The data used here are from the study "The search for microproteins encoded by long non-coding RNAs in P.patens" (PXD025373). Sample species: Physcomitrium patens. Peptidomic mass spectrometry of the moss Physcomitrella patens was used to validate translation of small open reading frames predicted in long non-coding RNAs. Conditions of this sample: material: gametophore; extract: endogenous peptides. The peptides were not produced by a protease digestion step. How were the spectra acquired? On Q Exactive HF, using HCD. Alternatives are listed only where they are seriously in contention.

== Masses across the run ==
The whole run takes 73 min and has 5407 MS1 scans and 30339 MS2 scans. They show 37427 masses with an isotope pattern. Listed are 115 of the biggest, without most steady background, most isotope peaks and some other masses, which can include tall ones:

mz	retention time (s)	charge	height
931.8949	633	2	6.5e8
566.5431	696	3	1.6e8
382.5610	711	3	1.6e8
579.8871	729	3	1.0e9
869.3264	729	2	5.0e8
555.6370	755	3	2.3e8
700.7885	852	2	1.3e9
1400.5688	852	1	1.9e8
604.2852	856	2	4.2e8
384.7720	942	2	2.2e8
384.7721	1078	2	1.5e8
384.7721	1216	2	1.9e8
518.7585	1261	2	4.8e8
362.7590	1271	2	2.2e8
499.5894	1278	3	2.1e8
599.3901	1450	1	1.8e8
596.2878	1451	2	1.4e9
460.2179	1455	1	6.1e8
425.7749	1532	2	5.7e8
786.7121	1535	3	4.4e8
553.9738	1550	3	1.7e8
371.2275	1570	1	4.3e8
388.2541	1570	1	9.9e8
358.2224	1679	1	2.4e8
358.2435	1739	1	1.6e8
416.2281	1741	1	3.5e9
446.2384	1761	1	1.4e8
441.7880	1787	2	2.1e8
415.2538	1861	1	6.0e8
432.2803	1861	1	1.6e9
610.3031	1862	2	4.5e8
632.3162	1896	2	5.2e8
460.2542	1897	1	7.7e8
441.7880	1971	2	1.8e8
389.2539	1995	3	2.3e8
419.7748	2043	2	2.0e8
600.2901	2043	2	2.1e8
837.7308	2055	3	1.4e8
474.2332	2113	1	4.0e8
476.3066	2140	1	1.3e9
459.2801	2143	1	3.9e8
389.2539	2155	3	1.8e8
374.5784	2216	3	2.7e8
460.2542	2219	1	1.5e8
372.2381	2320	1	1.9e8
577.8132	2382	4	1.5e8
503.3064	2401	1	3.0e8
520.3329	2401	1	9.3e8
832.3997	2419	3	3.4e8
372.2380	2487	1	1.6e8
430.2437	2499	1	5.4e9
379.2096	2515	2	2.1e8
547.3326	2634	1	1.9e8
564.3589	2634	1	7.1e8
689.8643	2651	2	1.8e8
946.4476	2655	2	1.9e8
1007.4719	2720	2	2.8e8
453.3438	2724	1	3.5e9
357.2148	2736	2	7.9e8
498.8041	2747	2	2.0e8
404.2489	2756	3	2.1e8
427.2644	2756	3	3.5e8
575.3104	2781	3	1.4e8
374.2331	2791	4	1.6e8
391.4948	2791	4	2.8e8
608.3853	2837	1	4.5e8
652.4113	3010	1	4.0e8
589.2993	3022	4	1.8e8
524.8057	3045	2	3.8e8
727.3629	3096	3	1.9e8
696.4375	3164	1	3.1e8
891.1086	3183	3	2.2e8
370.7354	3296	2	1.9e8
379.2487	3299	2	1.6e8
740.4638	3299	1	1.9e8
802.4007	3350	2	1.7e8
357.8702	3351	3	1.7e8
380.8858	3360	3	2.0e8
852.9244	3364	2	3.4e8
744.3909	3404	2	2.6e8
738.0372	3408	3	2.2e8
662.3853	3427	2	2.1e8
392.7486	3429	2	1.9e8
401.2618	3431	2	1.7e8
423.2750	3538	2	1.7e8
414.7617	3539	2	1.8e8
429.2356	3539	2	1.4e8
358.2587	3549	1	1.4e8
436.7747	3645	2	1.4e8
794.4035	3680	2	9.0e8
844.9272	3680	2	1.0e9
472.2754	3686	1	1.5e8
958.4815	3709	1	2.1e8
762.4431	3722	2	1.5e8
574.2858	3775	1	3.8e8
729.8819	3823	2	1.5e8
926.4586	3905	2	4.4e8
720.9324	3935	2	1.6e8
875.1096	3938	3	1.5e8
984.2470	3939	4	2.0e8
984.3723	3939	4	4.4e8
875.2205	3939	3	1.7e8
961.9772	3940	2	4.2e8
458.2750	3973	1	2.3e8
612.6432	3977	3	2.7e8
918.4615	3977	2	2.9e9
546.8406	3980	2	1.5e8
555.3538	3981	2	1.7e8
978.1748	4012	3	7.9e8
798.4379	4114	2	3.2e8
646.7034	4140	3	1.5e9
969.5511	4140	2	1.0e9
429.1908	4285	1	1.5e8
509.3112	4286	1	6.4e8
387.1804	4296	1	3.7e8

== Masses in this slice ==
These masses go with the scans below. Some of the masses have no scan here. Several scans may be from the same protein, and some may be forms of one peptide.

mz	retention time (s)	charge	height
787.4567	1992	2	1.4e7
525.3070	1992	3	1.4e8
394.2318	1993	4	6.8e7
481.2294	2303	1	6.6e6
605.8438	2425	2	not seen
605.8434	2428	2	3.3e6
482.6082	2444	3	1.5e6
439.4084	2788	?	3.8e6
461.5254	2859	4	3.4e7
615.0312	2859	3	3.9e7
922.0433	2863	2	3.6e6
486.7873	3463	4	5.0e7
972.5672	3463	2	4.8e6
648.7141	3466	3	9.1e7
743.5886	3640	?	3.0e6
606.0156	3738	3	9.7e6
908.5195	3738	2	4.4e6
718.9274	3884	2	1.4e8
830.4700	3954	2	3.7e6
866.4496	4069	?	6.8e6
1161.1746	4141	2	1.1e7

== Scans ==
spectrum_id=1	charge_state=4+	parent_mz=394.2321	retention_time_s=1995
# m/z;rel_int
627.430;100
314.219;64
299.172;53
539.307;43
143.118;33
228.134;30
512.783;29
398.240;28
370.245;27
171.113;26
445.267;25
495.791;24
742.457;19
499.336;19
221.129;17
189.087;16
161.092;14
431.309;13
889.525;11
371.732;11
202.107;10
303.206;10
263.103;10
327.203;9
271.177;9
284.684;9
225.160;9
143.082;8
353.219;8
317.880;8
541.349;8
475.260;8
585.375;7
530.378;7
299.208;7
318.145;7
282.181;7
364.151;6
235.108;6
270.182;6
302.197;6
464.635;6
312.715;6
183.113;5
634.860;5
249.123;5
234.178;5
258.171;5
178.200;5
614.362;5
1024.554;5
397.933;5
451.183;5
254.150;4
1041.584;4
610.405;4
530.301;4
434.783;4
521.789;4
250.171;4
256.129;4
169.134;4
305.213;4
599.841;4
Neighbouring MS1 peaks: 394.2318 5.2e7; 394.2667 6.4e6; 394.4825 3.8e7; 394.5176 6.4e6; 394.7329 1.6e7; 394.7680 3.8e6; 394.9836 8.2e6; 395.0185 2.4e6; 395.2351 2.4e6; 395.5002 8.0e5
Labelled peaks:
y3 +KRK	431.309
y4 +V	530.378
y5 +P	627.430
y5^2	314.219
y6 +D	742.457
y6^2	371.732
y7 +F	889.525
y7^2	445.267
y8^2 +T	495.791
y9^2 +S	539.307
b2 +VA	171.113
b3 +V	270.182
b5 +AG	398.240
y5-17	610.405
y9-18^2	530.301
a2	143.118
a5	370.245
internal ST-28	161.092
internal ST	189.087
internal TF-28	221.129
internal VAG	228.134
internal FD-28	235.108
internal TF	249.123
internal FD	263.103
internal AVAG	299.172
internal VAGV	327.203
internal TFD	364.151
internal STFD	451.183
Leading candidate: VAVAGVSTFDPVKRK (almost certain, 99%)
Protein: Ultraviolet-B-repressible protein (PHYPA_007818, A0A2K1KK46)

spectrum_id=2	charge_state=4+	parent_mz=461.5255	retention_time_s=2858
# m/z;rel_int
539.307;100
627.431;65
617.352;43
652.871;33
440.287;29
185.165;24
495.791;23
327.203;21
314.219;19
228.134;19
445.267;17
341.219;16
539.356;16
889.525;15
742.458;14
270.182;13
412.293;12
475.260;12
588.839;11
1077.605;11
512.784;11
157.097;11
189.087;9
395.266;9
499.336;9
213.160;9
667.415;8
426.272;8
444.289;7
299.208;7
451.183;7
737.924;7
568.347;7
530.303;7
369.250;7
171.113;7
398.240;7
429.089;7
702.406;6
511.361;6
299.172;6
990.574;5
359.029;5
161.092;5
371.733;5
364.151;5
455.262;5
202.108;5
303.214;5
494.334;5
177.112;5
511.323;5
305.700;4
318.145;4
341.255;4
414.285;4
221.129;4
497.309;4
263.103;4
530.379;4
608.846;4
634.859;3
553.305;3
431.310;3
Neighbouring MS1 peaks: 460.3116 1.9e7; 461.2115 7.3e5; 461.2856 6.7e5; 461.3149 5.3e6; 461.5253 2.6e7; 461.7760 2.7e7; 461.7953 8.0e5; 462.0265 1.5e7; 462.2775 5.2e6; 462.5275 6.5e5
Against scan 1, the neutral mass is about 269.17 Da heavier. The peaks in common include that scan's y5, y5^2, y6, y6^2, y7, y7^2, y8^2 and y9^2. Moved by the same mass: scan 1's b2 to 440.287 (b5 here), b3 to 539.356 (b6 here), b5 to 667.415 (b8 here).
Labelled peaks:
y2 +RK	303.214
y3 +K	431.310
y4 +V	530.379
y5 +P	627.431
y5^2	314.219
y6 +D	742.458
y6^2	371.733
y7 +F	889.525
y7^2	445.267
y8 +T	990.574
y8^2	495.791
y9 +S	1077.605
y9^2	539.307
y10^2 +V	588.839
y11^2 +G	617.352
y12^2 +A	652.871
y13^2 +V	702.406
y14^2 +A	737.924
b2 +VI	213.160
b3 +G	270.182
b4 +V	369.250
b5 +A	440.287
b6 +V	539.356
b8 +AG	667.415
y3-17	414.285
y9-18^2	530.303
a2	185.165
a4	341.255
a5	412.293
a6	511.361
internal GV	157.097
internal ST-28	161.092
internal IG	171.113
internal ST	189.087
internal GVA	228.134
internal FD	263.103
internal AVAG	299.172
internal GVAV	327.203
internal IGVA	341.219
internal TFD	364.151
internal STFD	451.183
Leading candidate: VIGVAVAGVSTFDPVKRK (almost certain, 99%)
Protein: Ultraviolet-B-repressible protein (PHYPA_007818, A0A2K1KK46)

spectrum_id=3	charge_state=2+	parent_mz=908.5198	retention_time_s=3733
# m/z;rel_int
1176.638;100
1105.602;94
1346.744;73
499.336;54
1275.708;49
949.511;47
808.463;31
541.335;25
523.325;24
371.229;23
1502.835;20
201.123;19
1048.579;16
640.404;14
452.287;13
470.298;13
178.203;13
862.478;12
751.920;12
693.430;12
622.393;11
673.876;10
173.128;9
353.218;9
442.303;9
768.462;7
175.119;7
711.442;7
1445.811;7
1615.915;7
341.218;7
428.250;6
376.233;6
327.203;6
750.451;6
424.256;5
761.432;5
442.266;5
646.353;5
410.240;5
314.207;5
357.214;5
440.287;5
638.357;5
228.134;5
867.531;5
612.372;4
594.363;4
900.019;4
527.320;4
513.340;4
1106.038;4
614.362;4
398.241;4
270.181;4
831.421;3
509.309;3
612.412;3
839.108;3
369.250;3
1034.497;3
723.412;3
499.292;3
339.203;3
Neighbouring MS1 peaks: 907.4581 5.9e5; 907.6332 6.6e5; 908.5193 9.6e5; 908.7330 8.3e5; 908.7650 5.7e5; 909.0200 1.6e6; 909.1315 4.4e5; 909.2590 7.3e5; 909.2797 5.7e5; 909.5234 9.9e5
Labelled peaks:
y1 +R	175.119
y4 +PVK	499.336
y5 +D	614.362
y6 +F	761.432
y7 +T	862.478
y8 +S	949.511
y9 +V	1048.579
y10 +G	1105.602
y11 +A	1176.638
y12 +V	1275.708
y12^2	638.357
y13 +A	1346.744
y13^2	673.876
y14 +V	1445.811
y14^2	723.412
y15 +G	1502.835
y15^2	751.920
y16 +I	1615.915
y16^2	808.463
b2 +TV	201.123
b3 +I	314.207
b4 +G	371.229
b5 +V	470.298
b6 +A	541.335
b7 +V	640.404
b8 +A	711.442
b9 +G	768.462
b10 +V	867.531
b4-18	353.218
b5-18	452.287
b6-18	523.325
b7-18	622.393
b8-18	693.430
b9-18	750.451
a2	173.128
a5	442.303
a6	513.340
a7	612.412
internal GVA	228.134
internal VIG	270.181
internal GVAV	327.203
internal IGVA	341.218
internal VIGV	369.250
Leading candidate: TVIGVAVAGVSTFDPVKR (almost certain, 99%)
Protein: Ultraviolet-B-repressible protein (PHYPA_007818, A0A2K1KK46)

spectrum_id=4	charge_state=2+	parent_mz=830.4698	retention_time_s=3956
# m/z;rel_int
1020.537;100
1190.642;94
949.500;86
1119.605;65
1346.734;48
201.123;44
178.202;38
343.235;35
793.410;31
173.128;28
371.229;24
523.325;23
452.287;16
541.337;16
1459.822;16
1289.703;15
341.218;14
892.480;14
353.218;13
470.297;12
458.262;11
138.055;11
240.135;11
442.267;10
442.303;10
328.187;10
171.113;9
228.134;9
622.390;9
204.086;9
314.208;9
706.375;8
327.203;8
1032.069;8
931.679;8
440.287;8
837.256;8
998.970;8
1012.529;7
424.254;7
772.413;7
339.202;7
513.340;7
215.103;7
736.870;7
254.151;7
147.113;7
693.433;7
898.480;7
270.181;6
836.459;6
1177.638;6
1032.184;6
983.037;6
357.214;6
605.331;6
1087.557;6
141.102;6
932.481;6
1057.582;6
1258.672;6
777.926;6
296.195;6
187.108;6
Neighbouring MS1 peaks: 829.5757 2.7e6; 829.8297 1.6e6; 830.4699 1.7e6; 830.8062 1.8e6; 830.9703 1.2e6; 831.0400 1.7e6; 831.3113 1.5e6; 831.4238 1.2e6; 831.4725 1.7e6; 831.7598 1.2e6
Against scan 3, the neutral mass is about 156.10 Da lighter. The peaks in common include scan 3's b2, b3, b4, b5 and b6. Moved by the same mass: scan 3's y4 to 343.235 (y3 here), y5 to 458.262 (y4 here), y6 to 605.331 (y5 here), y7 to 706.375 (y6 here), y8 to 793.410 (y7 here).
Labelled peaks:
y1 +K	147.113
y3 +PV	343.235
y4 +D	458.262
y5 +F	605.331
y6 +T	706.375
y7 +S	793.410
y8 +V	892.480
y9 +G	949.500
y10 +A	1020.537
y11 +V	1119.605
y12 +A	1190.642
y13 +V	1289.703
y14 +G	1346.734
y15 +I	1459.822
b2 +TV	201.123
b3 +I	314.208
b4 +G	371.229
b5 +V	470.297
b6 +A	541.337
y9-17	932.481
b3-18	296.195
b4-18	353.218
b5-18	452.287
b6-18	523.325
b7-18	622.390
b8-18	693.433
a2	173.128
a5	442.303
a6	513.340
internal IG	171.113
internal VS	187.108
internal GVA	228.134
internal VIG	270.181
internal GVAV	327.203
internal IGVA	341.218
Leading candidate: TVIGVAVAGVSTFDPVK (almost certain, 99%)
Protein: Ultraviolet-B-repressible protein (PHYPA_007818, A0A2K1KK46)

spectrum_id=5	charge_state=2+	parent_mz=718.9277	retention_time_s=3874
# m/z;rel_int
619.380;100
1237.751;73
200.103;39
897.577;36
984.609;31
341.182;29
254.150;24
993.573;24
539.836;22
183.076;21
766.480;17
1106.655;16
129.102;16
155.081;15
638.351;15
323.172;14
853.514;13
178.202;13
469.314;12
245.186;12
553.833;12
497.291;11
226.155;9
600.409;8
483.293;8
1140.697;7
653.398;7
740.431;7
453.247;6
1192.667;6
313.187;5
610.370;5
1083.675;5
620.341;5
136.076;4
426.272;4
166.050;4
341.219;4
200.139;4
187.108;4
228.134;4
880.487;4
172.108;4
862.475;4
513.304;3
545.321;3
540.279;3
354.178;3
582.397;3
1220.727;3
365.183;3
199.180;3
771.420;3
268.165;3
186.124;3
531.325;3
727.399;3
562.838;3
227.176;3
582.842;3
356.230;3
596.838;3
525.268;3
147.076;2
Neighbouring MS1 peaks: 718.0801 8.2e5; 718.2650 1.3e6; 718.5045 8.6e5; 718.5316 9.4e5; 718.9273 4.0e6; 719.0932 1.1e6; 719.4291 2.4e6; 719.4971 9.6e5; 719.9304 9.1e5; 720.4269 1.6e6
Labelled peaks:
y2 +LL	245.186
y5 +KNL	600.409
y8 +PSL	897.577
y9 +S	984.609
y10 +V	1083.675
y11 +G	1140.697
y12 +P	1237.751
y12^2	619.380
b2 +AQ	200.103
b4 +PG	354.178
b5 +V	453.247
b6 +S	540.279
b12	1192.667
b12^2	596.838
y2-18	227.176
y12-17	1220.727
y12-18^2	610.370
b2-17	183.076
a2	172.108
internal PG	155.081
internal VS	187.108
internal NL-28	200.139
internal NL	228.134
internal PGV	254.150
internal PGVS	341.182
internal NLL	341.219
internal LKN	356.230
internal PSLK	426.272
internal LKNL	469.314
internal PGVSPS	525.268
internal PSLKNL	653.398
Leading candidate: AQPGVSPSLKNLLL (almost certain, 99%)
Protein: Ultraviolet-B-repressible protein (PHYPA_007818, A0A2K1KK46)

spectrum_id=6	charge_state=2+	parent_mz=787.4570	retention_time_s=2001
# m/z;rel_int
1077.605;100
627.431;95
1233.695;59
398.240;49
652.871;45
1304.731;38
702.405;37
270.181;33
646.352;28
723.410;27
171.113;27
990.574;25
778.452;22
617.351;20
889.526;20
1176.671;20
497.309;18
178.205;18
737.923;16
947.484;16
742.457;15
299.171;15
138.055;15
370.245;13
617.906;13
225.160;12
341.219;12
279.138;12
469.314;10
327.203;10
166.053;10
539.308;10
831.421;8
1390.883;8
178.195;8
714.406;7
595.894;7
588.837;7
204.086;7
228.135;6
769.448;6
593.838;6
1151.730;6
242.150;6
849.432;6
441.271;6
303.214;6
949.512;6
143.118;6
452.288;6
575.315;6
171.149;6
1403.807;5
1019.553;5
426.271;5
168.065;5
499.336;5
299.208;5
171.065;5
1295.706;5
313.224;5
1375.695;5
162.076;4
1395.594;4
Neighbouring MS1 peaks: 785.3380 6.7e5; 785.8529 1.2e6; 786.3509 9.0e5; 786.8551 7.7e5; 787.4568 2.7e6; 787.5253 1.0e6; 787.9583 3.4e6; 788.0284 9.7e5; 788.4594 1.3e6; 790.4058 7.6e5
The same neutral mass as scan 1, at another charge and at about the same time. The peaks in common include that scan's b2, b3, b5, y5, y6, y7 and y9^2.
Labelled peaks:
y2 +RK	303.214
y5 +PVK	627.431
y6 +D	742.457
y7 +F	889.526
y8 +T	990.574
y9 +S	1077.605
y9^2	539.308
y10 +V	1176.671
y10^2	588.837
y11 +G	1233.695
y11^2	617.351
y12 +A	1304.731
y12^2	652.871
y13 +V	1403.807
y13^2	702.405
y14^2 +A	737.923
b2 +VA	171.113
b3 +V	270.181
b4 +A	341.219
b5 +G	398.240
b6 +V	497.309
b10	947.484
b14^2	714.406
a2	143.118
a4	313.224
a5	370.245
a6	469.314
p-18^2	778.452
internal VAG	228.135
internal AVA	242.150
internal AVAG	299.171
internal VAGV	327.203
Leading candidate: VAVAGVSTFDPVKRK (almost certain, 99%)
Protein: Ultraviolet-B-repressible protein (PHYPA_007818, A0A2K1KK46)

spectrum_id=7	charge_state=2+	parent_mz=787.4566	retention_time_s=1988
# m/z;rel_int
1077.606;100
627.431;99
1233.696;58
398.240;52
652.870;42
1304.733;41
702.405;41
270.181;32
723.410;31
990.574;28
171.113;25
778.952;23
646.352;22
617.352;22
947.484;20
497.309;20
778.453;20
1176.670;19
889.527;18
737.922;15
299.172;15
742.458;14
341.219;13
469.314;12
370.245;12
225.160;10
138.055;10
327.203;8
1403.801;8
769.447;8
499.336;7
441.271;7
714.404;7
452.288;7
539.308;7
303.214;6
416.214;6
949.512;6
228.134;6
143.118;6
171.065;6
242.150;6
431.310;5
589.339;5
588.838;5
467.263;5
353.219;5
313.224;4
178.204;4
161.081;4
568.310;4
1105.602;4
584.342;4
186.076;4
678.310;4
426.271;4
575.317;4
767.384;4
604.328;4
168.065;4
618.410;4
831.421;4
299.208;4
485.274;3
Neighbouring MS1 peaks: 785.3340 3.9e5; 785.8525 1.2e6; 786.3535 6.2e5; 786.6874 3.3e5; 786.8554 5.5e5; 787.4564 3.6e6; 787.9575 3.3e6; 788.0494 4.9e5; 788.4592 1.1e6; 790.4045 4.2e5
Same neutral mass as scan 1, at another charge and at about the same time. Recurring here: that scan's b2, b3, b5, y3, y5, y6, y7 and y9^2.
Labelled peaks:
y2 +RK	303.214
y3 +K	431.310
y5 +PV	627.431
y6 +D	742.458
y7 +F	889.527
y8 +T	990.574
y9 +S	1077.606
y9^2	539.308
y10 +V	1176.670
y10^2	588.838
y11 +G	1233.696
y11^2	617.352
y12 +A	1304.733
y12^2	652.870
y13 +V	1403.801
y13^2	702.405
y14^2 +A	737.922
b2 +VA	171.113
b3 +V	270.181
b4 +A	341.219
b5 +G	398.240
b6 +V	497.309
b7 +S	584.342
b10 +TFD	947.484
b14^2	714.404
a2	143.118
a4	313.224
a5	370.245
a6	469.314
p-18^2	778.453
internal VAG	228.134
internal AVA	242.150
internal AVAG	299.172
internal VAGV	327.203
y10^2 iso1	589.339
p-18^2 iso1	778.952
Leading candidate: VAVAGVSTFDPVKRK (almost certain, 99%)
Protein: Ultraviolet-B-repressible protein (PHYPA_007818, A0A2K1KK46)

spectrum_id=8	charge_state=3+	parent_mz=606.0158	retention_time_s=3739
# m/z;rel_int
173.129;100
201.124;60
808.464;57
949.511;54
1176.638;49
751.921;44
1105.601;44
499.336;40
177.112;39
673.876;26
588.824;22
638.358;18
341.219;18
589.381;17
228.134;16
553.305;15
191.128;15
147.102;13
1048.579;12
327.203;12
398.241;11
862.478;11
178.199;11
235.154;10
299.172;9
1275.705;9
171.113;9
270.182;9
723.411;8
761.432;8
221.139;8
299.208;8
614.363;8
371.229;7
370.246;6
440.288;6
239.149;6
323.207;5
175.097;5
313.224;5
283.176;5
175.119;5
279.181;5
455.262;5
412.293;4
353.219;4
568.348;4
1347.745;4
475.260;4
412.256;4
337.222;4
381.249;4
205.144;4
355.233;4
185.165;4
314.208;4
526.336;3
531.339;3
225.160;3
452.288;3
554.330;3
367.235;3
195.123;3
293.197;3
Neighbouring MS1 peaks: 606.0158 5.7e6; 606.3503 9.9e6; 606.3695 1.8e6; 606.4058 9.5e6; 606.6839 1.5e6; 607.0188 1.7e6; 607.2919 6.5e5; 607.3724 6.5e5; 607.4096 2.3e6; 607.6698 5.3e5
Same neutral mass as scan 3, at another charge and at about the same time. The peaks in common include that scan's y10, y11, y12, y12^2, y13^2, y14^2, y15^2 and y16^2.
Labelled peaks:
y1 +R	175.119
y4 +PVK	499.336
y5 +D	614.363
y6 +F	761.432
y7 +T	862.478
y8 +S	949.511
y8^2	475.260
y9 +V	1048.579
y10 +G	1105.601
y10^2	553.305
y11 +A	1176.638
y11^2	588.824
y12 +V	1275.705
y12^2	638.358
y13^2 +A	673.876
y14^2 +V	723.411
y15^2 +G	751.921
y16^2 +I	808.464
b2 +TV	201.124
b3 +I	314.208
b4 +G	371.229
y5-17^2	299.172
b4-18	353.219
b5-18	452.288
a2	173.129
internal IG	171.113
internal GVA	228.134
internal VIG	270.182
internal GVAV	327.203
internal IGVA	341.219
Leading candidate: TVIGVAVAGVSTFDPVKR (almost certain, 99%)
Protein: Ultraviolet-B-repressible protein (PHYPA_007818, A0A2K1KK46)

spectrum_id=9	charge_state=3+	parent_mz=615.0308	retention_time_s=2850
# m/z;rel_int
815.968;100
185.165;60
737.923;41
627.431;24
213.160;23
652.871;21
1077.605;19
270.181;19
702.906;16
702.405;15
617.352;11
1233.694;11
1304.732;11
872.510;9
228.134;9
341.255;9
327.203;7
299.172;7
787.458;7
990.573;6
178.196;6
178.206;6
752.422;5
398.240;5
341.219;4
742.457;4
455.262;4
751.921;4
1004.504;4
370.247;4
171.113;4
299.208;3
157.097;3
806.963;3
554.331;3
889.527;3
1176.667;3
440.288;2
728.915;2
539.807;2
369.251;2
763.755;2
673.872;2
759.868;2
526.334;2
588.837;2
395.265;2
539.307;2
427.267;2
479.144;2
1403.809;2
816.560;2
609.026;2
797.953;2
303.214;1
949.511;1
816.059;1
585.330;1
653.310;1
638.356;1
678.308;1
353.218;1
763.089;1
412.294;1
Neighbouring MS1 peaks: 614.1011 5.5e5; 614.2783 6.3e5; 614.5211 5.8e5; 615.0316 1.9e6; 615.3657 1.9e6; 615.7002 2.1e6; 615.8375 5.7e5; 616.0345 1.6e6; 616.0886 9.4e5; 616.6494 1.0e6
Same neutral mass as scan 2, in a different charge state and at about the same time. Recurring here: scan 2's y8, y9, y9^2, y10^2, y11^2, y12^2, y13^2 and y14^2.
Labelled peaks:
y2 +RK	303.214
y5 +PVK	627.431
y6 +D	742.457
y7 +F	889.527
y8 +T	990.573
y9 +S	1077.605
y9^2	539.307
y10 +V	1176.667
y10^2	588.837
y11 +G	1233.694
y11^2	617.352
y12 +A	1304.732
y12^2	652.871
y13 +V	1403.809
y13^2	702.405
y14^2 +A	737.923
y15^2 +V	787.458
y16^2 +G	815.968
y17^2 +I	872.510
b2 +VI	213.160
b3 +G	270.181
b4 +V	369.251
b5 +A	440.288
y14-18^2	728.915
y16-18^2	806.963
a2	185.165
a4	341.255
a5	412.294
p-18^3	609.026
internal GV	157.097
internal IG	171.113
internal GVA	228.134
internal AVAG	299.172
internal GVAV	327.203
internal IGVA	341.219
y9^2 iso1	539.807
y13^2 iso1	702.906
Leading candidate: VIGVAVAGVSTFDPVKRK (almost certain, 99%)
Protein: Ultraviolet-B-repressible protein (PHYPA_007818, A0A2K1KK46)

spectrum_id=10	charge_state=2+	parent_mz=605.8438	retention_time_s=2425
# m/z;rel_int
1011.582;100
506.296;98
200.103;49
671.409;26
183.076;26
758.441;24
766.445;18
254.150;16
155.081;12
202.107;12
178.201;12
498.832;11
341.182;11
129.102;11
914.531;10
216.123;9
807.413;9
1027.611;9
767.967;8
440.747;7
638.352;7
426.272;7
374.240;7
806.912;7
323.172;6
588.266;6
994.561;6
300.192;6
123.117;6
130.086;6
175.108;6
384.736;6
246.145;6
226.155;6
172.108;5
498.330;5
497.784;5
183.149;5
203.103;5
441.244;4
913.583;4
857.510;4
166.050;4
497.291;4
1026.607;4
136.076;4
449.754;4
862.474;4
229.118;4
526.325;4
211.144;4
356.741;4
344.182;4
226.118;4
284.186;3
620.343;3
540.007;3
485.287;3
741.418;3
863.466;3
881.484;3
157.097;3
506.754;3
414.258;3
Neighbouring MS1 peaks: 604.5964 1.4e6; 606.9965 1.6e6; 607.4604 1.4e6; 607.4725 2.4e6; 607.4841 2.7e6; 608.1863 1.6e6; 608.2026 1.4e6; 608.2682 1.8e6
Relative to scan 5, this peptide measures about 226.17 Da lighter. Shared peaks include that scan's b2. Shifted by that mass: that scan's y5 to 374.240 (y3 here), y8 to 671.409 (y6 here), y9 to 758.441 (y7 here), y10 to 857.510 (y8 here), y11 to 914.531 (y9 here).
Labelled peaks:
y2 +NL	246.145
y3 +K	374.240
y6 +PSL	671.409
y7 +S	758.441
y8 +V	857.510
y9 +G	914.531
y10 +P	1011.582
y10^2	506.296
b2 +AQ	200.103
y2-17	229.118
y7-17	741.418
y10-17	994.561
y10-18^2	497.291
y10-17^2	497.784
b2-17	183.076
a2	172.108
internal GV-28	129.102
internal PG	155.081
internal GV	157.097
internal QP	226.118
internal PGV	254.150
internal PGVS	341.182
internal PSLK	426.272
Leading candidate: AQPGVSPSLKNL (almost certain, 99%)
Protein: Ultraviolet-B-repressible protein (PHYPA_007818, A0A2K1KK46)

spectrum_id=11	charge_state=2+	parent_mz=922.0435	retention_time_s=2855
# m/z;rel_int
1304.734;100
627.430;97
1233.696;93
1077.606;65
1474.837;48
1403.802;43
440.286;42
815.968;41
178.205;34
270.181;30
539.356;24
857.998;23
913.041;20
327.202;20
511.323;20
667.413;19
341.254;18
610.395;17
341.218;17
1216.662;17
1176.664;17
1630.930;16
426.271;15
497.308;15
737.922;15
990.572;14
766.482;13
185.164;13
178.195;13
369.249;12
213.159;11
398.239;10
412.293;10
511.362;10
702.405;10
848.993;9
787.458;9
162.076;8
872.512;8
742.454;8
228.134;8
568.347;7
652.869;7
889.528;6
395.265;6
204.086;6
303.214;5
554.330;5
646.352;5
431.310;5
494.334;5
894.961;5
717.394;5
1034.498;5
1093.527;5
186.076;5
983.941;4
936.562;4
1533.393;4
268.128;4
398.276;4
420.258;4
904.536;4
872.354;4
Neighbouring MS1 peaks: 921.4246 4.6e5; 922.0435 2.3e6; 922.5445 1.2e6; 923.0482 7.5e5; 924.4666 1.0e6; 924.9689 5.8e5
Same neutral mass as scan 2, in a different charge state and at about the same time. The peaks in common include that scan's y5, y6, y7, y8, y9, y12^2, y13^2 and y14^2.
Labelled peaks:
y2 +RK	303.214
y3 +K	431.310
y5 +PV	627.430
y6 +D	742.454
y7 +F	889.528
y8 +T	990.572
y9 +S	1077.606
y10 +V	1176.664
y11 +G	1233.696
y12 +A	1304.734
y12^2	652.869
y13 +V	1403.802
y13^2	702.405
y14 +A	1474.837
y14^2	737.922
y15^2 +V	787.458
y16 +G	1630.930
y16^2	815.968
y17^2 +I	872.512
b2 +VI	213.159
b3 +G	270.181
b4 +V	369.249
b5 +A	440.286
b6 +V	539.356
b7 +A	610.395
b8 +G	667.413
b9 +V	766.482
b13	1216.662
b17^2	848.993
a2	185.164
a4	341.254
a5	412.293
a6	511.362
p-18^2	913.041
internal GVA	228.134
internal GVAV	327.202
internal IGVA	341.218
Leading candidate: VIGVAVAGVSTFDPVKRK (almost certain, 99%)
Protein: Ultraviolet-B-repressible protein (PHYPA_007818, A0A2K1KK46)

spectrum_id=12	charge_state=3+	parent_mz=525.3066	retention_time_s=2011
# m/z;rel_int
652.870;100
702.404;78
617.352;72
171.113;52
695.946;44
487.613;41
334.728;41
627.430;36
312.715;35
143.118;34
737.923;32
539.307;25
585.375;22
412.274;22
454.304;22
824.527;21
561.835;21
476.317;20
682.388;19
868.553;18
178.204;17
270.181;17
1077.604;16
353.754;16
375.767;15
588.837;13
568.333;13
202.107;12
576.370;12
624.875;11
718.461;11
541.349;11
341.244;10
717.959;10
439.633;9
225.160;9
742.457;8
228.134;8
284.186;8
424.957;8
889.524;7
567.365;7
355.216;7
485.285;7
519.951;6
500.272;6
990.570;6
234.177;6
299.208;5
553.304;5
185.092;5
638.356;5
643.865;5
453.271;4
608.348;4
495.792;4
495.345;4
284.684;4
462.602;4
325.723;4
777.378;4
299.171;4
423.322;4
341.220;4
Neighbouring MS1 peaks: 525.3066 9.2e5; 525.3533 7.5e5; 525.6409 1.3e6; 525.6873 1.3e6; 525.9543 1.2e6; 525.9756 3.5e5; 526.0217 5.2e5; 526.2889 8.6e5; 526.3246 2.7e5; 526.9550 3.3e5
Same neutral mass as scan 7, at another charge and at about the same time. Recurring here: scan 7's y8, y9, y9^2, y10^2, y11^2, y12^2, y13^2 and y14^2.
Labelled peaks:
y5	627.430
y6 +D	742.457
y7 +F	889.524
y8 +T	990.570
y8^2	495.792
y9 +S	1077.604
y9^2	539.307
y10^2 +V	588.837
y11^2 +G	617.352
y12^2 +A	652.870
y13^2 +V	702.404
y14^2 +A	737.923
b2 +VA	171.113
b3 +V	270.181
b4 +A	341.220
y11-18^2	608.348
y12-18^2	643.865
a2	143.118
internal VAG	228.134
internal AVAG	299.171
Leading candidate: VAVAGVSTFDPVKRK (almost certain, 99%)
Protein: Ultraviolet-B-repressible protein (PHYPA_007818, A0A2K1KK46)

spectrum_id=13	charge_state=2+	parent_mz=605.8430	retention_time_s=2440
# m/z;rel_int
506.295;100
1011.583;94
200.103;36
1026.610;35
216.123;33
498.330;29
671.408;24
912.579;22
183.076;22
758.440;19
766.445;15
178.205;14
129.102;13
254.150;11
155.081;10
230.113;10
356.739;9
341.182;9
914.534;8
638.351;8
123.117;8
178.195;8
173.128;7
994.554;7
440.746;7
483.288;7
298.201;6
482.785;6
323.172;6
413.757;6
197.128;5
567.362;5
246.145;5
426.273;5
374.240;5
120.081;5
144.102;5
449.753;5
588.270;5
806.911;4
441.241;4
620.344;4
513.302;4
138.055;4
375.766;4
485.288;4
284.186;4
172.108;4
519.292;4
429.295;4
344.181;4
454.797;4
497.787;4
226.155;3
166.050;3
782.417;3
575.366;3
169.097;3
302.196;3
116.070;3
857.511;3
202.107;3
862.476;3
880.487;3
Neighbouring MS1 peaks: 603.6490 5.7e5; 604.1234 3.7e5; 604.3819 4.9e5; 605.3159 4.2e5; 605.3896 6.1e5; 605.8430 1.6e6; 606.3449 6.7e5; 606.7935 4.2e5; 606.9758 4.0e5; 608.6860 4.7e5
Same precursor as scan 10 and at about the same time. Shared peaks include scan 10's y2, y3, y6, y7, y8, y9, y10 and y10^2.
Labelled peaks:
y2 +NL	246.145
y3 +K	374.240
y6 +PSL	671.408
y7 +S	758.440
y8 +V	857.511
y9 +G	914.534
y10 +P	1011.583
y10^2	506.295
b2 +AQ	200.103
y10-17	994.554
y10-17^2	497.787
b2-17	183.076
a2	172.108
internal PG	155.081
internal PGV	254.150
internal PGVS	341.182
internal PSLK	426.273
Leading candidate: AQPGVSPSLKNL (almost certain, 99%)
Protein: Ultraviolet-B-repressible protein (PHYPA_007818, A0A2K1KK46)

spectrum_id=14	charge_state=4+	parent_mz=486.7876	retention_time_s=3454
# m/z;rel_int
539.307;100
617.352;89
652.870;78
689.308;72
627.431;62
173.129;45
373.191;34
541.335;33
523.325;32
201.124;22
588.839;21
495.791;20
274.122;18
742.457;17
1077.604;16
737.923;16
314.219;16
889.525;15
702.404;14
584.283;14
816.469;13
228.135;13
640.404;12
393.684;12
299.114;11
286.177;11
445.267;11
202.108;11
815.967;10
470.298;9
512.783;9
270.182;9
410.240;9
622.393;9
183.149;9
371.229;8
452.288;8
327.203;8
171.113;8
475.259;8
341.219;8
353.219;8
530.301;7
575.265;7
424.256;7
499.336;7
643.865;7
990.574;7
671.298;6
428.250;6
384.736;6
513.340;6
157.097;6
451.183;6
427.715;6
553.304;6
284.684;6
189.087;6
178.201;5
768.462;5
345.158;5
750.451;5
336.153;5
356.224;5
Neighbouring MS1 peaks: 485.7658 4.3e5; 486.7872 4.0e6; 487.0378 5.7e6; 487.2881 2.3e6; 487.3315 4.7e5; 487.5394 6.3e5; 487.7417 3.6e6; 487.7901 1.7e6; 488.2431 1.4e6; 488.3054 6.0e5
Compared with scan 2, this peptide measures about 101.05 Da heavier. The peaks in common include scan 2's y8^2, y9, y9^2, y10^2, y11^2, y12^2, y13^2 and y14^2. Moved by the same mass: that scan's b3 to 371.229 (b4 here), b4 to 470.298 (b5 here), b5 to 541.335 (b6 here), b6 to 640.404 (b7 here), b8 to 768.462 (b9 here).
Labelled peaks:
y5	627.431
y5^2	314.219
y6 +D	742.457
y7 +F	889.525
y7^2	445.267
y8 +T	990.574
y8^2	495.791
y9 +S	1077.604
y9^2	539.307
y10^2 +V	588.839
y11^2 +G	617.352
y12^2 +A	652.870
y13^2 +V	702.404
y14^2 +A	737.923
y16^2 +GV	815.967
b2 +TV	201.124
b4 +IG	371.229
b5 +V	470.298
b6 +A	541.335
b7 +V	640.404
b9 +AG	768.462
y9-18^2	530.301
y12-18^2	643.865
b4-18	353.219
b5-18	452.288
b6-18	523.325
b7-18	622.393
b9-18	750.451
a2	173.129
a6	513.340
internal GV	157.097
internal IG	171.113
internal ST	189.087
internal GVA	228.135
internal VIG	270.182
internal GVAV	327.203
internal STF	336.153
internal IGVA	341.219
internal STFD	451.183
y16^2 iso1	816.469
Leading candidate: TVIGVAVAGVSTFDPVKRK (almost certain, 99%)
Protein: Ultraviolet-B-repressible protein (PHYPA_007818, A0A2K1KK46)

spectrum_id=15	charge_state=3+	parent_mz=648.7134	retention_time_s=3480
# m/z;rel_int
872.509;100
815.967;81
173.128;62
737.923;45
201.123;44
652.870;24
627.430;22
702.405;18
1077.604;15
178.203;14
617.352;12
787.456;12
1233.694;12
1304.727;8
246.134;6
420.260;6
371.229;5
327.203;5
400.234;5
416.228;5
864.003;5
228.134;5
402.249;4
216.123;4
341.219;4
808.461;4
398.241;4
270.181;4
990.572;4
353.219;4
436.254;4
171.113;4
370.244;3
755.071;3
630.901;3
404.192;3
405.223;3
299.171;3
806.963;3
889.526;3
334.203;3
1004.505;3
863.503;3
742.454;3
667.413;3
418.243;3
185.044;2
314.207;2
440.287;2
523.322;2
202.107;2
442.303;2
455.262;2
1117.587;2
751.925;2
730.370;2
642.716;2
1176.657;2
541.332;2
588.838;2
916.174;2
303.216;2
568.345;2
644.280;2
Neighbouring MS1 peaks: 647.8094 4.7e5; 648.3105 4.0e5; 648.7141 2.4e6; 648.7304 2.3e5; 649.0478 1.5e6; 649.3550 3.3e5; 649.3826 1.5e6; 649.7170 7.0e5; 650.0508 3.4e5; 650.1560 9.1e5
Same neutral mass as scan 14, in a different charge state and at about the same time. Shared peaks include scan 14's y8, y9, y10^2, y11^2, y12^2, y13^2, y14^2 and y16^2.
Labelled peaks:
y2 +RK	303.216
y5 +PVK	627.430
y6 +D	742.454
y7 +F	889.526
y8 +T	990.572
y9 +S	1077.604
y10^2 +V	588.838
y11 +G	1233.694
y11^2	617.352
y12 +A	1304.727
y12^2	652.870
y13^2 +V	702.405
y14^2 +A	737.923
y15^2 +V	787.456
y16^2 +G	815.967
y17^2 +I	872.509
b2 +TV	201.123
b3 +I	314.207
b4 +G	371.229
b6 +VA	541.332
y16-18^2	806.963
y17-18^2	863.503
y17-17^2	864.003
b4-18	353.219
b6-18	523.322
a2	173.128
p-18^3	642.716
internal IG	171.113
internal GVA	228.134
internal VIG	270.181
internal AVAG	299.171
internal GVAV	327.203
internal IGVA	341.219
Leading candidate: TVIGVAVAGVSTFDPVKRK (almost certain, 99%)
Protein: Ultraviolet-B-repressible protein (PHYPA_007818, A0A2K1KK46)

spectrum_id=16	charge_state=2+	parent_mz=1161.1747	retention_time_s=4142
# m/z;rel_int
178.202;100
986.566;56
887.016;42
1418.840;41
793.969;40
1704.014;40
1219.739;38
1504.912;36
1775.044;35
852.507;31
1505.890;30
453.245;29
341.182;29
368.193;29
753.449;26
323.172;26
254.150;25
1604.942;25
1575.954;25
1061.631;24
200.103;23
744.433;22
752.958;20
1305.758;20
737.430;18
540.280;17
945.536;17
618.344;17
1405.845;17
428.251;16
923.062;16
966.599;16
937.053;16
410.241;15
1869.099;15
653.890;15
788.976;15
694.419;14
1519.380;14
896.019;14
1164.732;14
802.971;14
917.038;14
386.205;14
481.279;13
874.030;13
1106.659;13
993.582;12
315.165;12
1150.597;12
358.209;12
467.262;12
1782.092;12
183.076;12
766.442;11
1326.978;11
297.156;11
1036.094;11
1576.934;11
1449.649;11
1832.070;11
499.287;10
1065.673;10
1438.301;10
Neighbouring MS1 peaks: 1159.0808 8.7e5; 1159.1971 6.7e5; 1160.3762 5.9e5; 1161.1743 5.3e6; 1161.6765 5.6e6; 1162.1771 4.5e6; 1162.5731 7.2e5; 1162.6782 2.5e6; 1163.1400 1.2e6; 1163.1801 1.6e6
Against scan 5, the neutral mass is about 884.49 Da heavier. The peaks in common include that scan's b2, b5 and b6. Moved by the same mass, divided by the ion's charge: that scan's y8 to 1782.092 (y18 here), y9 to 1869.099 (y19 here), y12^2 to 1061.631 (y22^2 here).
Labelled peaks:
y7	618.344
y18	1782.092
y19 +S	1869.099
y22^2 +PGV	1061.631
b2 +AQ	200.103
b3 +P	297.156
b5 +GV	453.245
b6 +S	540.280
b13	1305.758
b14 +L	1418.840
b15 +S	1505.890
b15^2	753.449
b16 +V	1604.942
b16^2	802.971
b17 +V	1704.014
b17^2	852.507
b18 +A	1775.044
b19 +G	1832.070
b2-17	183.076
b15-18^2	744.433
b16-18^2	793.969
b21-18^2	986.566
b22-18^2	1036.094
internal PGV	254.150
internal GGTV	315.165
internal PGVS	341.182
Leading candidate: AQPGVSPSLKNLLLSVVAGGTVLT (highly likely, 90%)
Protein: Ultraviolet-B-repressible protein (PHYPA_007818, A0A2K1KK46)

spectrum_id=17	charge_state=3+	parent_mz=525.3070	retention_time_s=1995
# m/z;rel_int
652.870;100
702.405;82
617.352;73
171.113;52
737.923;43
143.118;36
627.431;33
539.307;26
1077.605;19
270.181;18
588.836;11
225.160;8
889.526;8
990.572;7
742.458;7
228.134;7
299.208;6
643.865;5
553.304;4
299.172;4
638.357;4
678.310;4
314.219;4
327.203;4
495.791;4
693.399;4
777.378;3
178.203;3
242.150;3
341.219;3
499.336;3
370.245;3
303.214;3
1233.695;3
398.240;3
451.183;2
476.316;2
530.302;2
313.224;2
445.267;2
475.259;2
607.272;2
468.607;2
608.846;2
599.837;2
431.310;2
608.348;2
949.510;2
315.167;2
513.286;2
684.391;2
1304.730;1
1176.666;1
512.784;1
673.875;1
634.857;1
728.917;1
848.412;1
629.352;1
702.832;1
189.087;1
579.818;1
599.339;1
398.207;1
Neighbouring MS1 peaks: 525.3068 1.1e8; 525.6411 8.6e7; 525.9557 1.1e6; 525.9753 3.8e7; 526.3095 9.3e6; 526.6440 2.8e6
Same neutral mass as scan 1, at another charge and at about the same time. The peaks in common include that scan's y3, y5, y5^2, y6, y7, y7^2, y8^2 and y9^2.
Labelled peaks:
y2 +RK	303.214
y3 +K	431.310
y5 +PV	627.431
y5^2	314.219
y6 +D	742.458
y7 +F	889.526
y7^2	445.267
y8 +T	990.572
y8^2	495.791
y9 +S	1077.605
y9^2	539.307
y10 +V	1176.666
y10^2	588.836
y11 +G	1233.695
y11^2	617.352
y12 +A	1304.730
y12^2	652.870
y13^2 +V	702.405
y13^3	468.607
y14^2 +A	737.923
b2 +VA	171.113
b3 +V	270.181
b4 +A	341.219
b5 +G	398.240
y9-18^2	530.302
y11-18^2	608.348
y12-18^2	643.865
y13-18^2	693.399
y14-18^2	728.917
a2	143.118
a4	313.224
a5	370.245
internal ST	189.087
internal VAG	228.134
internal AVA	242.150
internal AVAG	299.172
internal AGVS	315.167
internal VAGV	327.203
internal STFD	451.183
y11-18^2 iso1	608.846
Leading candidate: VAVAGVSTFDPVKRK (almost certain, 99%)
Protein: Ultraviolet-B-repressible protein (PHYPA_007818, A0A2K1KK46)

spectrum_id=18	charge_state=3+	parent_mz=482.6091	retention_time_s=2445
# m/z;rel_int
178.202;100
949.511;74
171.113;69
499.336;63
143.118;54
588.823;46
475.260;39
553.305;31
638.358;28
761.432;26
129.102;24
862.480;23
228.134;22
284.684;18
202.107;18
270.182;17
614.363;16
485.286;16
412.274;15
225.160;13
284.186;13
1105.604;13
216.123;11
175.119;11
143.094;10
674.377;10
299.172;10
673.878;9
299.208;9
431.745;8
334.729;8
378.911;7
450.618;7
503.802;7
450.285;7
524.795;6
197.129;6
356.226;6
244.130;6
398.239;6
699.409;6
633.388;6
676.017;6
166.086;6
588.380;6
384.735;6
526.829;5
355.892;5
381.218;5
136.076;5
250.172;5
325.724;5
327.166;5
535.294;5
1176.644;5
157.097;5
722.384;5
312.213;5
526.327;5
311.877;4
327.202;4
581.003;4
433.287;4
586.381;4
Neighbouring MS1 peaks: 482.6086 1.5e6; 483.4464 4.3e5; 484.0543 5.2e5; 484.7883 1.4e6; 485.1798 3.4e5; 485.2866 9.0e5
Relative to scan 12, this peptide measures about 128.09 Da lighter. Recurring here: that scan's b2 and b3. Moved by the same mass, divided by the ion's charge: that scan's y5 to 499.336 (y4 here), y6 to 614.363 (y5 here), y7 to 761.432 (y6 here), y8 to 862.480 (y7 here), y8^2 to 431.745 (y7^2 here).
Labelled peaks:
y1 +R	175.119
y4 +PVK	499.336
y4^2	250.172
y5 +D	614.363
y6 +F	761.432
y6^2	381.218
y7 +T	862.480
y7^2	431.745
y8 +S	949.511
y8^2	475.260
y9^2 +V	524.795
y10 +G	1105.604
y10^2	553.305
y11 +A	1176.644
y11^2	588.823
y12^2 +V	638.358
y13^2 +A	673.878
b2 +VA	171.113
b3 +V	270.182
b5 +AG	398.239
y5-17^2	299.172
a2	143.118
internal GV-28	129.102
internal GV	157.097
internal PV	197.129
internal VAG	228.134
internal GVS	244.130
internal VAGV	327.202
y13^2 iso1	674.377
Leading candidate: VAVAGVSTFDPVKR (almost certain, 99%)
Protein: Ultraviolet-B-repressible protein (PHYPA_007818, A0A2K1KK46)

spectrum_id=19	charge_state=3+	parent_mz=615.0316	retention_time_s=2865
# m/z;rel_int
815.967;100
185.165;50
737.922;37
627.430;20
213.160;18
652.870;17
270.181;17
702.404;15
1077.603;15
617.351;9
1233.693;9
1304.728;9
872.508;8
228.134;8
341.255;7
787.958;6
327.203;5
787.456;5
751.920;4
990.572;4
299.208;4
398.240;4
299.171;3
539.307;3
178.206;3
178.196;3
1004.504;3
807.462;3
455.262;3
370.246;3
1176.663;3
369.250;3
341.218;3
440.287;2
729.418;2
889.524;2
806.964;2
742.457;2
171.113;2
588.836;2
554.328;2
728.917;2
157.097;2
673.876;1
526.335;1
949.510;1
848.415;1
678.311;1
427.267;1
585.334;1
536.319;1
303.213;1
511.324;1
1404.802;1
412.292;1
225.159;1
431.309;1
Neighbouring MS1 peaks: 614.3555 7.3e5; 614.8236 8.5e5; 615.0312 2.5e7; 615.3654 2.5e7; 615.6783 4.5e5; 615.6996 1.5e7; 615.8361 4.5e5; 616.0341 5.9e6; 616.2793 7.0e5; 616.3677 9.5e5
The same neutral mass as scan 2, at another charge and at about the same time. Recurring here: that scan's y8, y9, y9^2, y10^2, y11^2, y12^2, y13^2 and y14^2.
Labelled peaks:
y2 +RK	303.213
y3 +K	431.309
y5 +PV	627.430
y6 +D	742.457
y7 +F	889.524
y8 +T	990.572
y9 +S	1077.603
y9^2	539.307
y10 +V	1176.663
y10^2	588.836
y11 +G	1233.693
y11^2	617.351
y12 +A	1304.728
y12^2	652.870
y13^2 +V	702.404
y14^2 +A	737.922
y15^2 +V	787.456
y16^2 +G	815.967
y17^2 +I	872.508
b2 +VI	213.160
b3 +G	270.181
b4 +V	369.250
b5 +A	440.287
y14-18^2	728.917
y16-18^2	806.964
a2	185.165
a4	341.255
a5	412.292
internal GV	157.097
internal IG	171.113
internal GVA	228.134
internal AVAG	299.171
internal GVAV	327.203
internal IGVA	341.218
y14-18^2 iso1	729.418
y15^2 iso1	787.958
y16-18^2 iso1	807.462
Leading candidate: VIGVAVAGVSTFDPVKRK (almost certain, 99%)
Protein: Ultraviolet-B-repressible protein (PHYPA_007818, A0A2K1KK46)

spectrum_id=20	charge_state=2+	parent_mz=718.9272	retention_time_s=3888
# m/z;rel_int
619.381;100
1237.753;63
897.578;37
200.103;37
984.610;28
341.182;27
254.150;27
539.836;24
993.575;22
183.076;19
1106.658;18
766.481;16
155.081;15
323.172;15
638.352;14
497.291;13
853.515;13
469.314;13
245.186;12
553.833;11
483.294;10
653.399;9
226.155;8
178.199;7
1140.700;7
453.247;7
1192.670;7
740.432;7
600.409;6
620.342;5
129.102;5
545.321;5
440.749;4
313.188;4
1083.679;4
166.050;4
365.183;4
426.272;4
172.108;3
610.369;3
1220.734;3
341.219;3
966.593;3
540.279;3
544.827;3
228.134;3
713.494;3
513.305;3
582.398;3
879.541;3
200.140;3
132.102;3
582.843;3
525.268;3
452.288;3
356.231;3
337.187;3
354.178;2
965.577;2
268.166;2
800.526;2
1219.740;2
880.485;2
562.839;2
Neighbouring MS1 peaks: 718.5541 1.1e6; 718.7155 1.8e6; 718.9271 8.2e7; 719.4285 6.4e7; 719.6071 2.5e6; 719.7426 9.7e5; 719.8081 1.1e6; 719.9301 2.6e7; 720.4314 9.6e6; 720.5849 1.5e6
Same precursor as scan 5 and at about the same time. Recurring here: that scan's y2, y5, y8, y9, y10, y11, y12 and y12^2.
Labelled peaks:
y1 +L	132.102
y2 +L	245.186
y5 +KNL	600.409
y6 +L	713.494
y7 +S	800.526
y8 +P	897.578
y9 +S	984.610
y10 +V	1083.679
y11 +G	1140.700
y12 +P	1237.753
y12^2	619.381
b2 +AQ	200.103
b4 +PG	354.178
b5 +V	453.247
b6 +S	540.279
b12	1192.670
y9-18	966.593
y12-18	1219.740
y12-17	1220.734
y12-18^2	610.369
b2-17	183.076
a2	172.108
internal PG	155.081
internal NL-28	200.140
internal NL	228.134
internal PGV	254.150
internal PGVS	341.182
internal NLL	341.219
internal LKN	356.231
internal PSLK	426.272
internal LKNL	469.314
internal PGVSPS	525.268
internal PSLKNL	653.399
Leading candidate: AQPGVSPSLKNLLL (almost certain, 99%)
Protein: Ultraviolet-B-repressible protein (PHYPA_007818, A0A2K1KK46)

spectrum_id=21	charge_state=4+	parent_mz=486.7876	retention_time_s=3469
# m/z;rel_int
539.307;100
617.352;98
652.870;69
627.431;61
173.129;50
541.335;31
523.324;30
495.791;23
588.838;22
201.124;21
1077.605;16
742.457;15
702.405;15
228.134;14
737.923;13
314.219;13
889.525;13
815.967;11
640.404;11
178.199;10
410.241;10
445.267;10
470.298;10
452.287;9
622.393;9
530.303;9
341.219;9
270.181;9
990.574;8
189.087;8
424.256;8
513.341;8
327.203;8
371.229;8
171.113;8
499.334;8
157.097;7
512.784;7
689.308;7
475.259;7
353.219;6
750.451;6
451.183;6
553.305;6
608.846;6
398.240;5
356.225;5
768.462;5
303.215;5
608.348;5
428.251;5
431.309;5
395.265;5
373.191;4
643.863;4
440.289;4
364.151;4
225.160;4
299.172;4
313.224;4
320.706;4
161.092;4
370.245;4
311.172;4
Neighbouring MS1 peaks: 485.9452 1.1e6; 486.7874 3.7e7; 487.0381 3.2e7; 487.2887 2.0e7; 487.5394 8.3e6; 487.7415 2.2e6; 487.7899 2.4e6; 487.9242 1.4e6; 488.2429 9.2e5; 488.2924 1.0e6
The same precursor as scan 14 and at about the same time. Recurring here: scan 14's y9, y9^2, y10^2, y11^2, y12^2, y13^2, y14^2 and y16^2.
Labelled peaks:
y2 +RK	303.215
y3 +K	431.309
y5 +PV	627.431
y5^2	314.219
y6 +D	742.457
y7 +F	889.525
y7^2	445.267
y8 +T	990.574
y8^2	495.791
y9 +S	1077.605
y9^2	539.307
y10^2 +V	588.838
y11^2 +G	617.352
y12^2 +A	652.870
y13^2 +V	702.405
y14^2 +A	737.923
y16^2 +GV	815.967
b2 +TV	201.124
b4 +IG	371.229
b5 +V	470.298
b6 +A	541.335
b7 +V	640.404
b9 +AG	768.462
y9-18^2	530.303
y11-18^2	608.348
y12-18^2	643.863
b4-18	353.219
b5-18	452.287
b6-18	523.324
b7-18	622.393
b9-18	750.451
a2	173.129
a6	513.341
internal GV	157.097
internal ST-28	161.092
internal IG	171.113
internal ST	189.087
internal GVA	228.134
internal VIG	270.181
internal AVAG	299.172
internal GVAV	327.203
internal IGVA	341.219
internal TFD	364.151
internal STFD	451.183
y11-18^2 iso1	608.846
Leading candidate: TVIGVAVAGVSTFDPVKRK (almost certain, 99%)
Protein: Ultraviolet-B-repressible protein (PHYPA_007818, A0A2K1KK46)

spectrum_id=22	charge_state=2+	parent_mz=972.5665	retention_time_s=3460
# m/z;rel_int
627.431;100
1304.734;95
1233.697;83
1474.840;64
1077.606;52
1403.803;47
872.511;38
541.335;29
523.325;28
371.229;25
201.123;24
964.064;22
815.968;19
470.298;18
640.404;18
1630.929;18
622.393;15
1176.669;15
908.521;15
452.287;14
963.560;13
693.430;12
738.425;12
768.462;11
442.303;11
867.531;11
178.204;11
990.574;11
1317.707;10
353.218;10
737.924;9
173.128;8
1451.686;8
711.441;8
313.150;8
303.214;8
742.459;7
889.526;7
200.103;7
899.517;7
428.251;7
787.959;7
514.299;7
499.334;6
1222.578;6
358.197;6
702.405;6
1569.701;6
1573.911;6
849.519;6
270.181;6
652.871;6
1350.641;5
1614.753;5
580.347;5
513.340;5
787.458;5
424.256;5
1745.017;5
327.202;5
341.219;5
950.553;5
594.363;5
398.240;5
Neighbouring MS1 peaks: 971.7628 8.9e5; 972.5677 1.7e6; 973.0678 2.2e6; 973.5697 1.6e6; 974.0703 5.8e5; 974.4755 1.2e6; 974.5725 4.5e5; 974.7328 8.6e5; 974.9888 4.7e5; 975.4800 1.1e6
The same neutral mass as scan 15, in a different charge state and at about the same time. Recurring here: that scan's y11, y12, y12^2, y13^2, y14^2, y15^2, y16^2 and y17^2.
Labelled peaks:
y2 +RK	303.214
y5 +PVK	627.431
y6 +D	742.459
y7 +F	889.526
y8 +T	990.574
y9 +S	1077.606
y10 +V	1176.669
y11 +G	1233.697
y12 +A	1304.734
y12^2	652.871
y13 +V	1403.803
y13^2	702.405
y14 +A	1474.840
y14^2	737.924
y15 +V	1573.911
y15^2	787.458
y16 +G	1630.929
y16^2	815.968
y17^2 +I	872.511
b2 +TV	201.123
b4 +IG	371.229
b5 +V	470.298
b6 +A	541.335
b7 +V	640.404
b8 +A	711.441
b9 +G	768.462
b10 +V	867.531
b14	1317.707
b18^2	899.517
b4-18	353.218
b5-18	452.287
b6-18	523.325
b7-18	622.393
b8-18	693.430
b10-18	849.519
a2	173.128
a5	442.303
a6	513.340
p-18^2	963.560
p-17^2	964.064
internal VIG	270.181
internal GVAV	327.202
internal IGVA	341.219
y14^2 iso1	738.425
y15^2 iso1	787.959
Leading candidate: TVIGVAVAGVSTFDPVKRK (almost certain, 99%)
Protein: Ultraviolet-B-repressible protein (PHYPA_007818, A0A2K1KK46)

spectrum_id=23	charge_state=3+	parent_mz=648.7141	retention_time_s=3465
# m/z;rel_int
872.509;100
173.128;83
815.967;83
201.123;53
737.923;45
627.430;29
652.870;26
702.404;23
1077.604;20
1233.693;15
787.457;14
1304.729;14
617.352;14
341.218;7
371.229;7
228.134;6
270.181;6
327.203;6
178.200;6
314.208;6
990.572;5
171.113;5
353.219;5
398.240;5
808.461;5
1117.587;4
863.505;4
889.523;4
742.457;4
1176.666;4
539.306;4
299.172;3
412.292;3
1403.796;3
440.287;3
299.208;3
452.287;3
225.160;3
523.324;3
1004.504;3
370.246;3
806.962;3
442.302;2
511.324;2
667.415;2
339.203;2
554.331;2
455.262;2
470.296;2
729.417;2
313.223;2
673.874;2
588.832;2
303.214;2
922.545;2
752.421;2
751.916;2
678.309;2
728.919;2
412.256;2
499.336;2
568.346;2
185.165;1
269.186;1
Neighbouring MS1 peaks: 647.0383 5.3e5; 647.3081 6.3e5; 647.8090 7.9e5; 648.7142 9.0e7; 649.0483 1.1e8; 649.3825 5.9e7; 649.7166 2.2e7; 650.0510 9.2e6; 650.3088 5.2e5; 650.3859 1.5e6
The same neutral mass as scan 14, at another charge and at about the same time. Recurring here: scan 14's y8, y9, y9^2, y11^2, y12^2, y13^2, y14^2 and y16^2.
Labelled peaks:
y2 +RK	303.214
y5 +PVK	627.430
y6 +D	742.457
y7 +F	889.523
y8 +T	990.572
y9 +S	1077.604
y9^2	539.306
y10 +V	1176.666
y11 +G	1233.693
y11^2	617.352
y12 +A	1304.729
y12^2	652.870
y13 +V	1403.796
y13^2	702.404
y14^2 +A	737.923
y15^2 +V	787.457
y16^2 +G	815.967
y17^2 +I	872.509
b2 +TV	201.123
b3 +I	314.208
b4 +G	371.229
b5 +V	470.296
y14-18^2	728.919
y16-18^2	806.962
y17-18^2	863.505
b4-18	353.219
b5-18	452.287
b6-18	523.324
a2	173.128
a5	442.302
internal IG	171.113
internal GVA	228.134
internal VIG	270.181
internal AVAG	299.172
internal GVAV	327.203
internal IGVA	341.218
y14-18^2 iso1	729.417
Leading candidate: TVIGVAVAGVSTFDPVKRK (almost certain, 99%)
Protein: Ultraviolet-B-repressible protein (PHYPA_007818, A0A2K1KK46)

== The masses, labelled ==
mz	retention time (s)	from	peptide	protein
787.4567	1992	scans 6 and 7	VAVAGVSTFDPVKRK	Ultraviolet-B-repressible protein (A0A2K1KK46)
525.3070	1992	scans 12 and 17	VAVAGVSTFDPVKRK	Ultraviolet-B-repressible protein (A0A2K1KK46)
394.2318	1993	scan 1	VAVAGVSTFDPVKRK	Ultraviolet-B-repressible protein (A0A2K1KK46)
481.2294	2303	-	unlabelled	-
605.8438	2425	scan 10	AQPGVSPSLKNL	Ultraviolet-B-repressible protein (A0A2K1KK46)
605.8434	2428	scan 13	AQPGVSPSLKNL	Ultraviolet-B-repressible protein (A0A2K1KK46)
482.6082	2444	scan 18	VAVAGVSTFDPVKR	Ultraviolet-B-repressible protein (A0A2K1KK46)
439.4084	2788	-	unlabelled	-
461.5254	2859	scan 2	VIGVAVAGVSTFDPVKRK	Ultraviolet-B-repressible protein (A0A2K1KK46)
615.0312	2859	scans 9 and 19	VIGVAVAGVSTFDPVKRK	Ultraviolet-B-repressible protein (A0A2K1KK46)
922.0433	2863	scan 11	VIGVAVAGVSTFDPVKRK	Ultraviolet-B-repressible protein (A0A2K1KK46)
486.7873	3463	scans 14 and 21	TVIGVAVAGVSTFDPVKRK	Ultraviolet-B-repressible protein (A0A2K1KK46)
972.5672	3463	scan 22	TVIGVAVAGVSTFDPVKRK	Ultraviolet-B-repressible protein (A0A2K1KK46)
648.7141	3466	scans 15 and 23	TVIGVAVAGVSTFDPVKRK	Ultraviolet-B-repressible protein (A0A2K1KK46)
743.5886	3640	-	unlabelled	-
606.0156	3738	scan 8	TVIGVAVAGVSTFDPVKR	Ultraviolet-B-repressible protein (A0A2K1KK46)
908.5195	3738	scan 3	TVIGVAVAGVSTFDPVKR	Ultraviolet-B-repressible protein (A0A2K1KK46)
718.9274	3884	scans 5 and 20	AQPGVSPSLKNLLL	Ultraviolet-B-repressible protein (A0A2K1KK46)
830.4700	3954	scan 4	TVIGVAVAGVSTFDPVK	Ultraviolet-B-repressible protein (A0A2K1KK46)
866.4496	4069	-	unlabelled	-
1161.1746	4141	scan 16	AQPGVSPSLKNLLLSVVAGGTVLT	Ultraviolet-B-repressible protein (A0A2K1KK46)

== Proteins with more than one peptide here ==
- Scans 1, 2, 3, 4, 5, 6, 7, 8, 9, 10, 11, 12, 13, 14, 15, 16, 17, 18, 19, 20, 21, 22 and 23: 9 peptides of Ultraviolet-B-repressible protein (PHYPA_007818, A0A2K1KK46). These scans cover residues 81-122 of its 122 residues.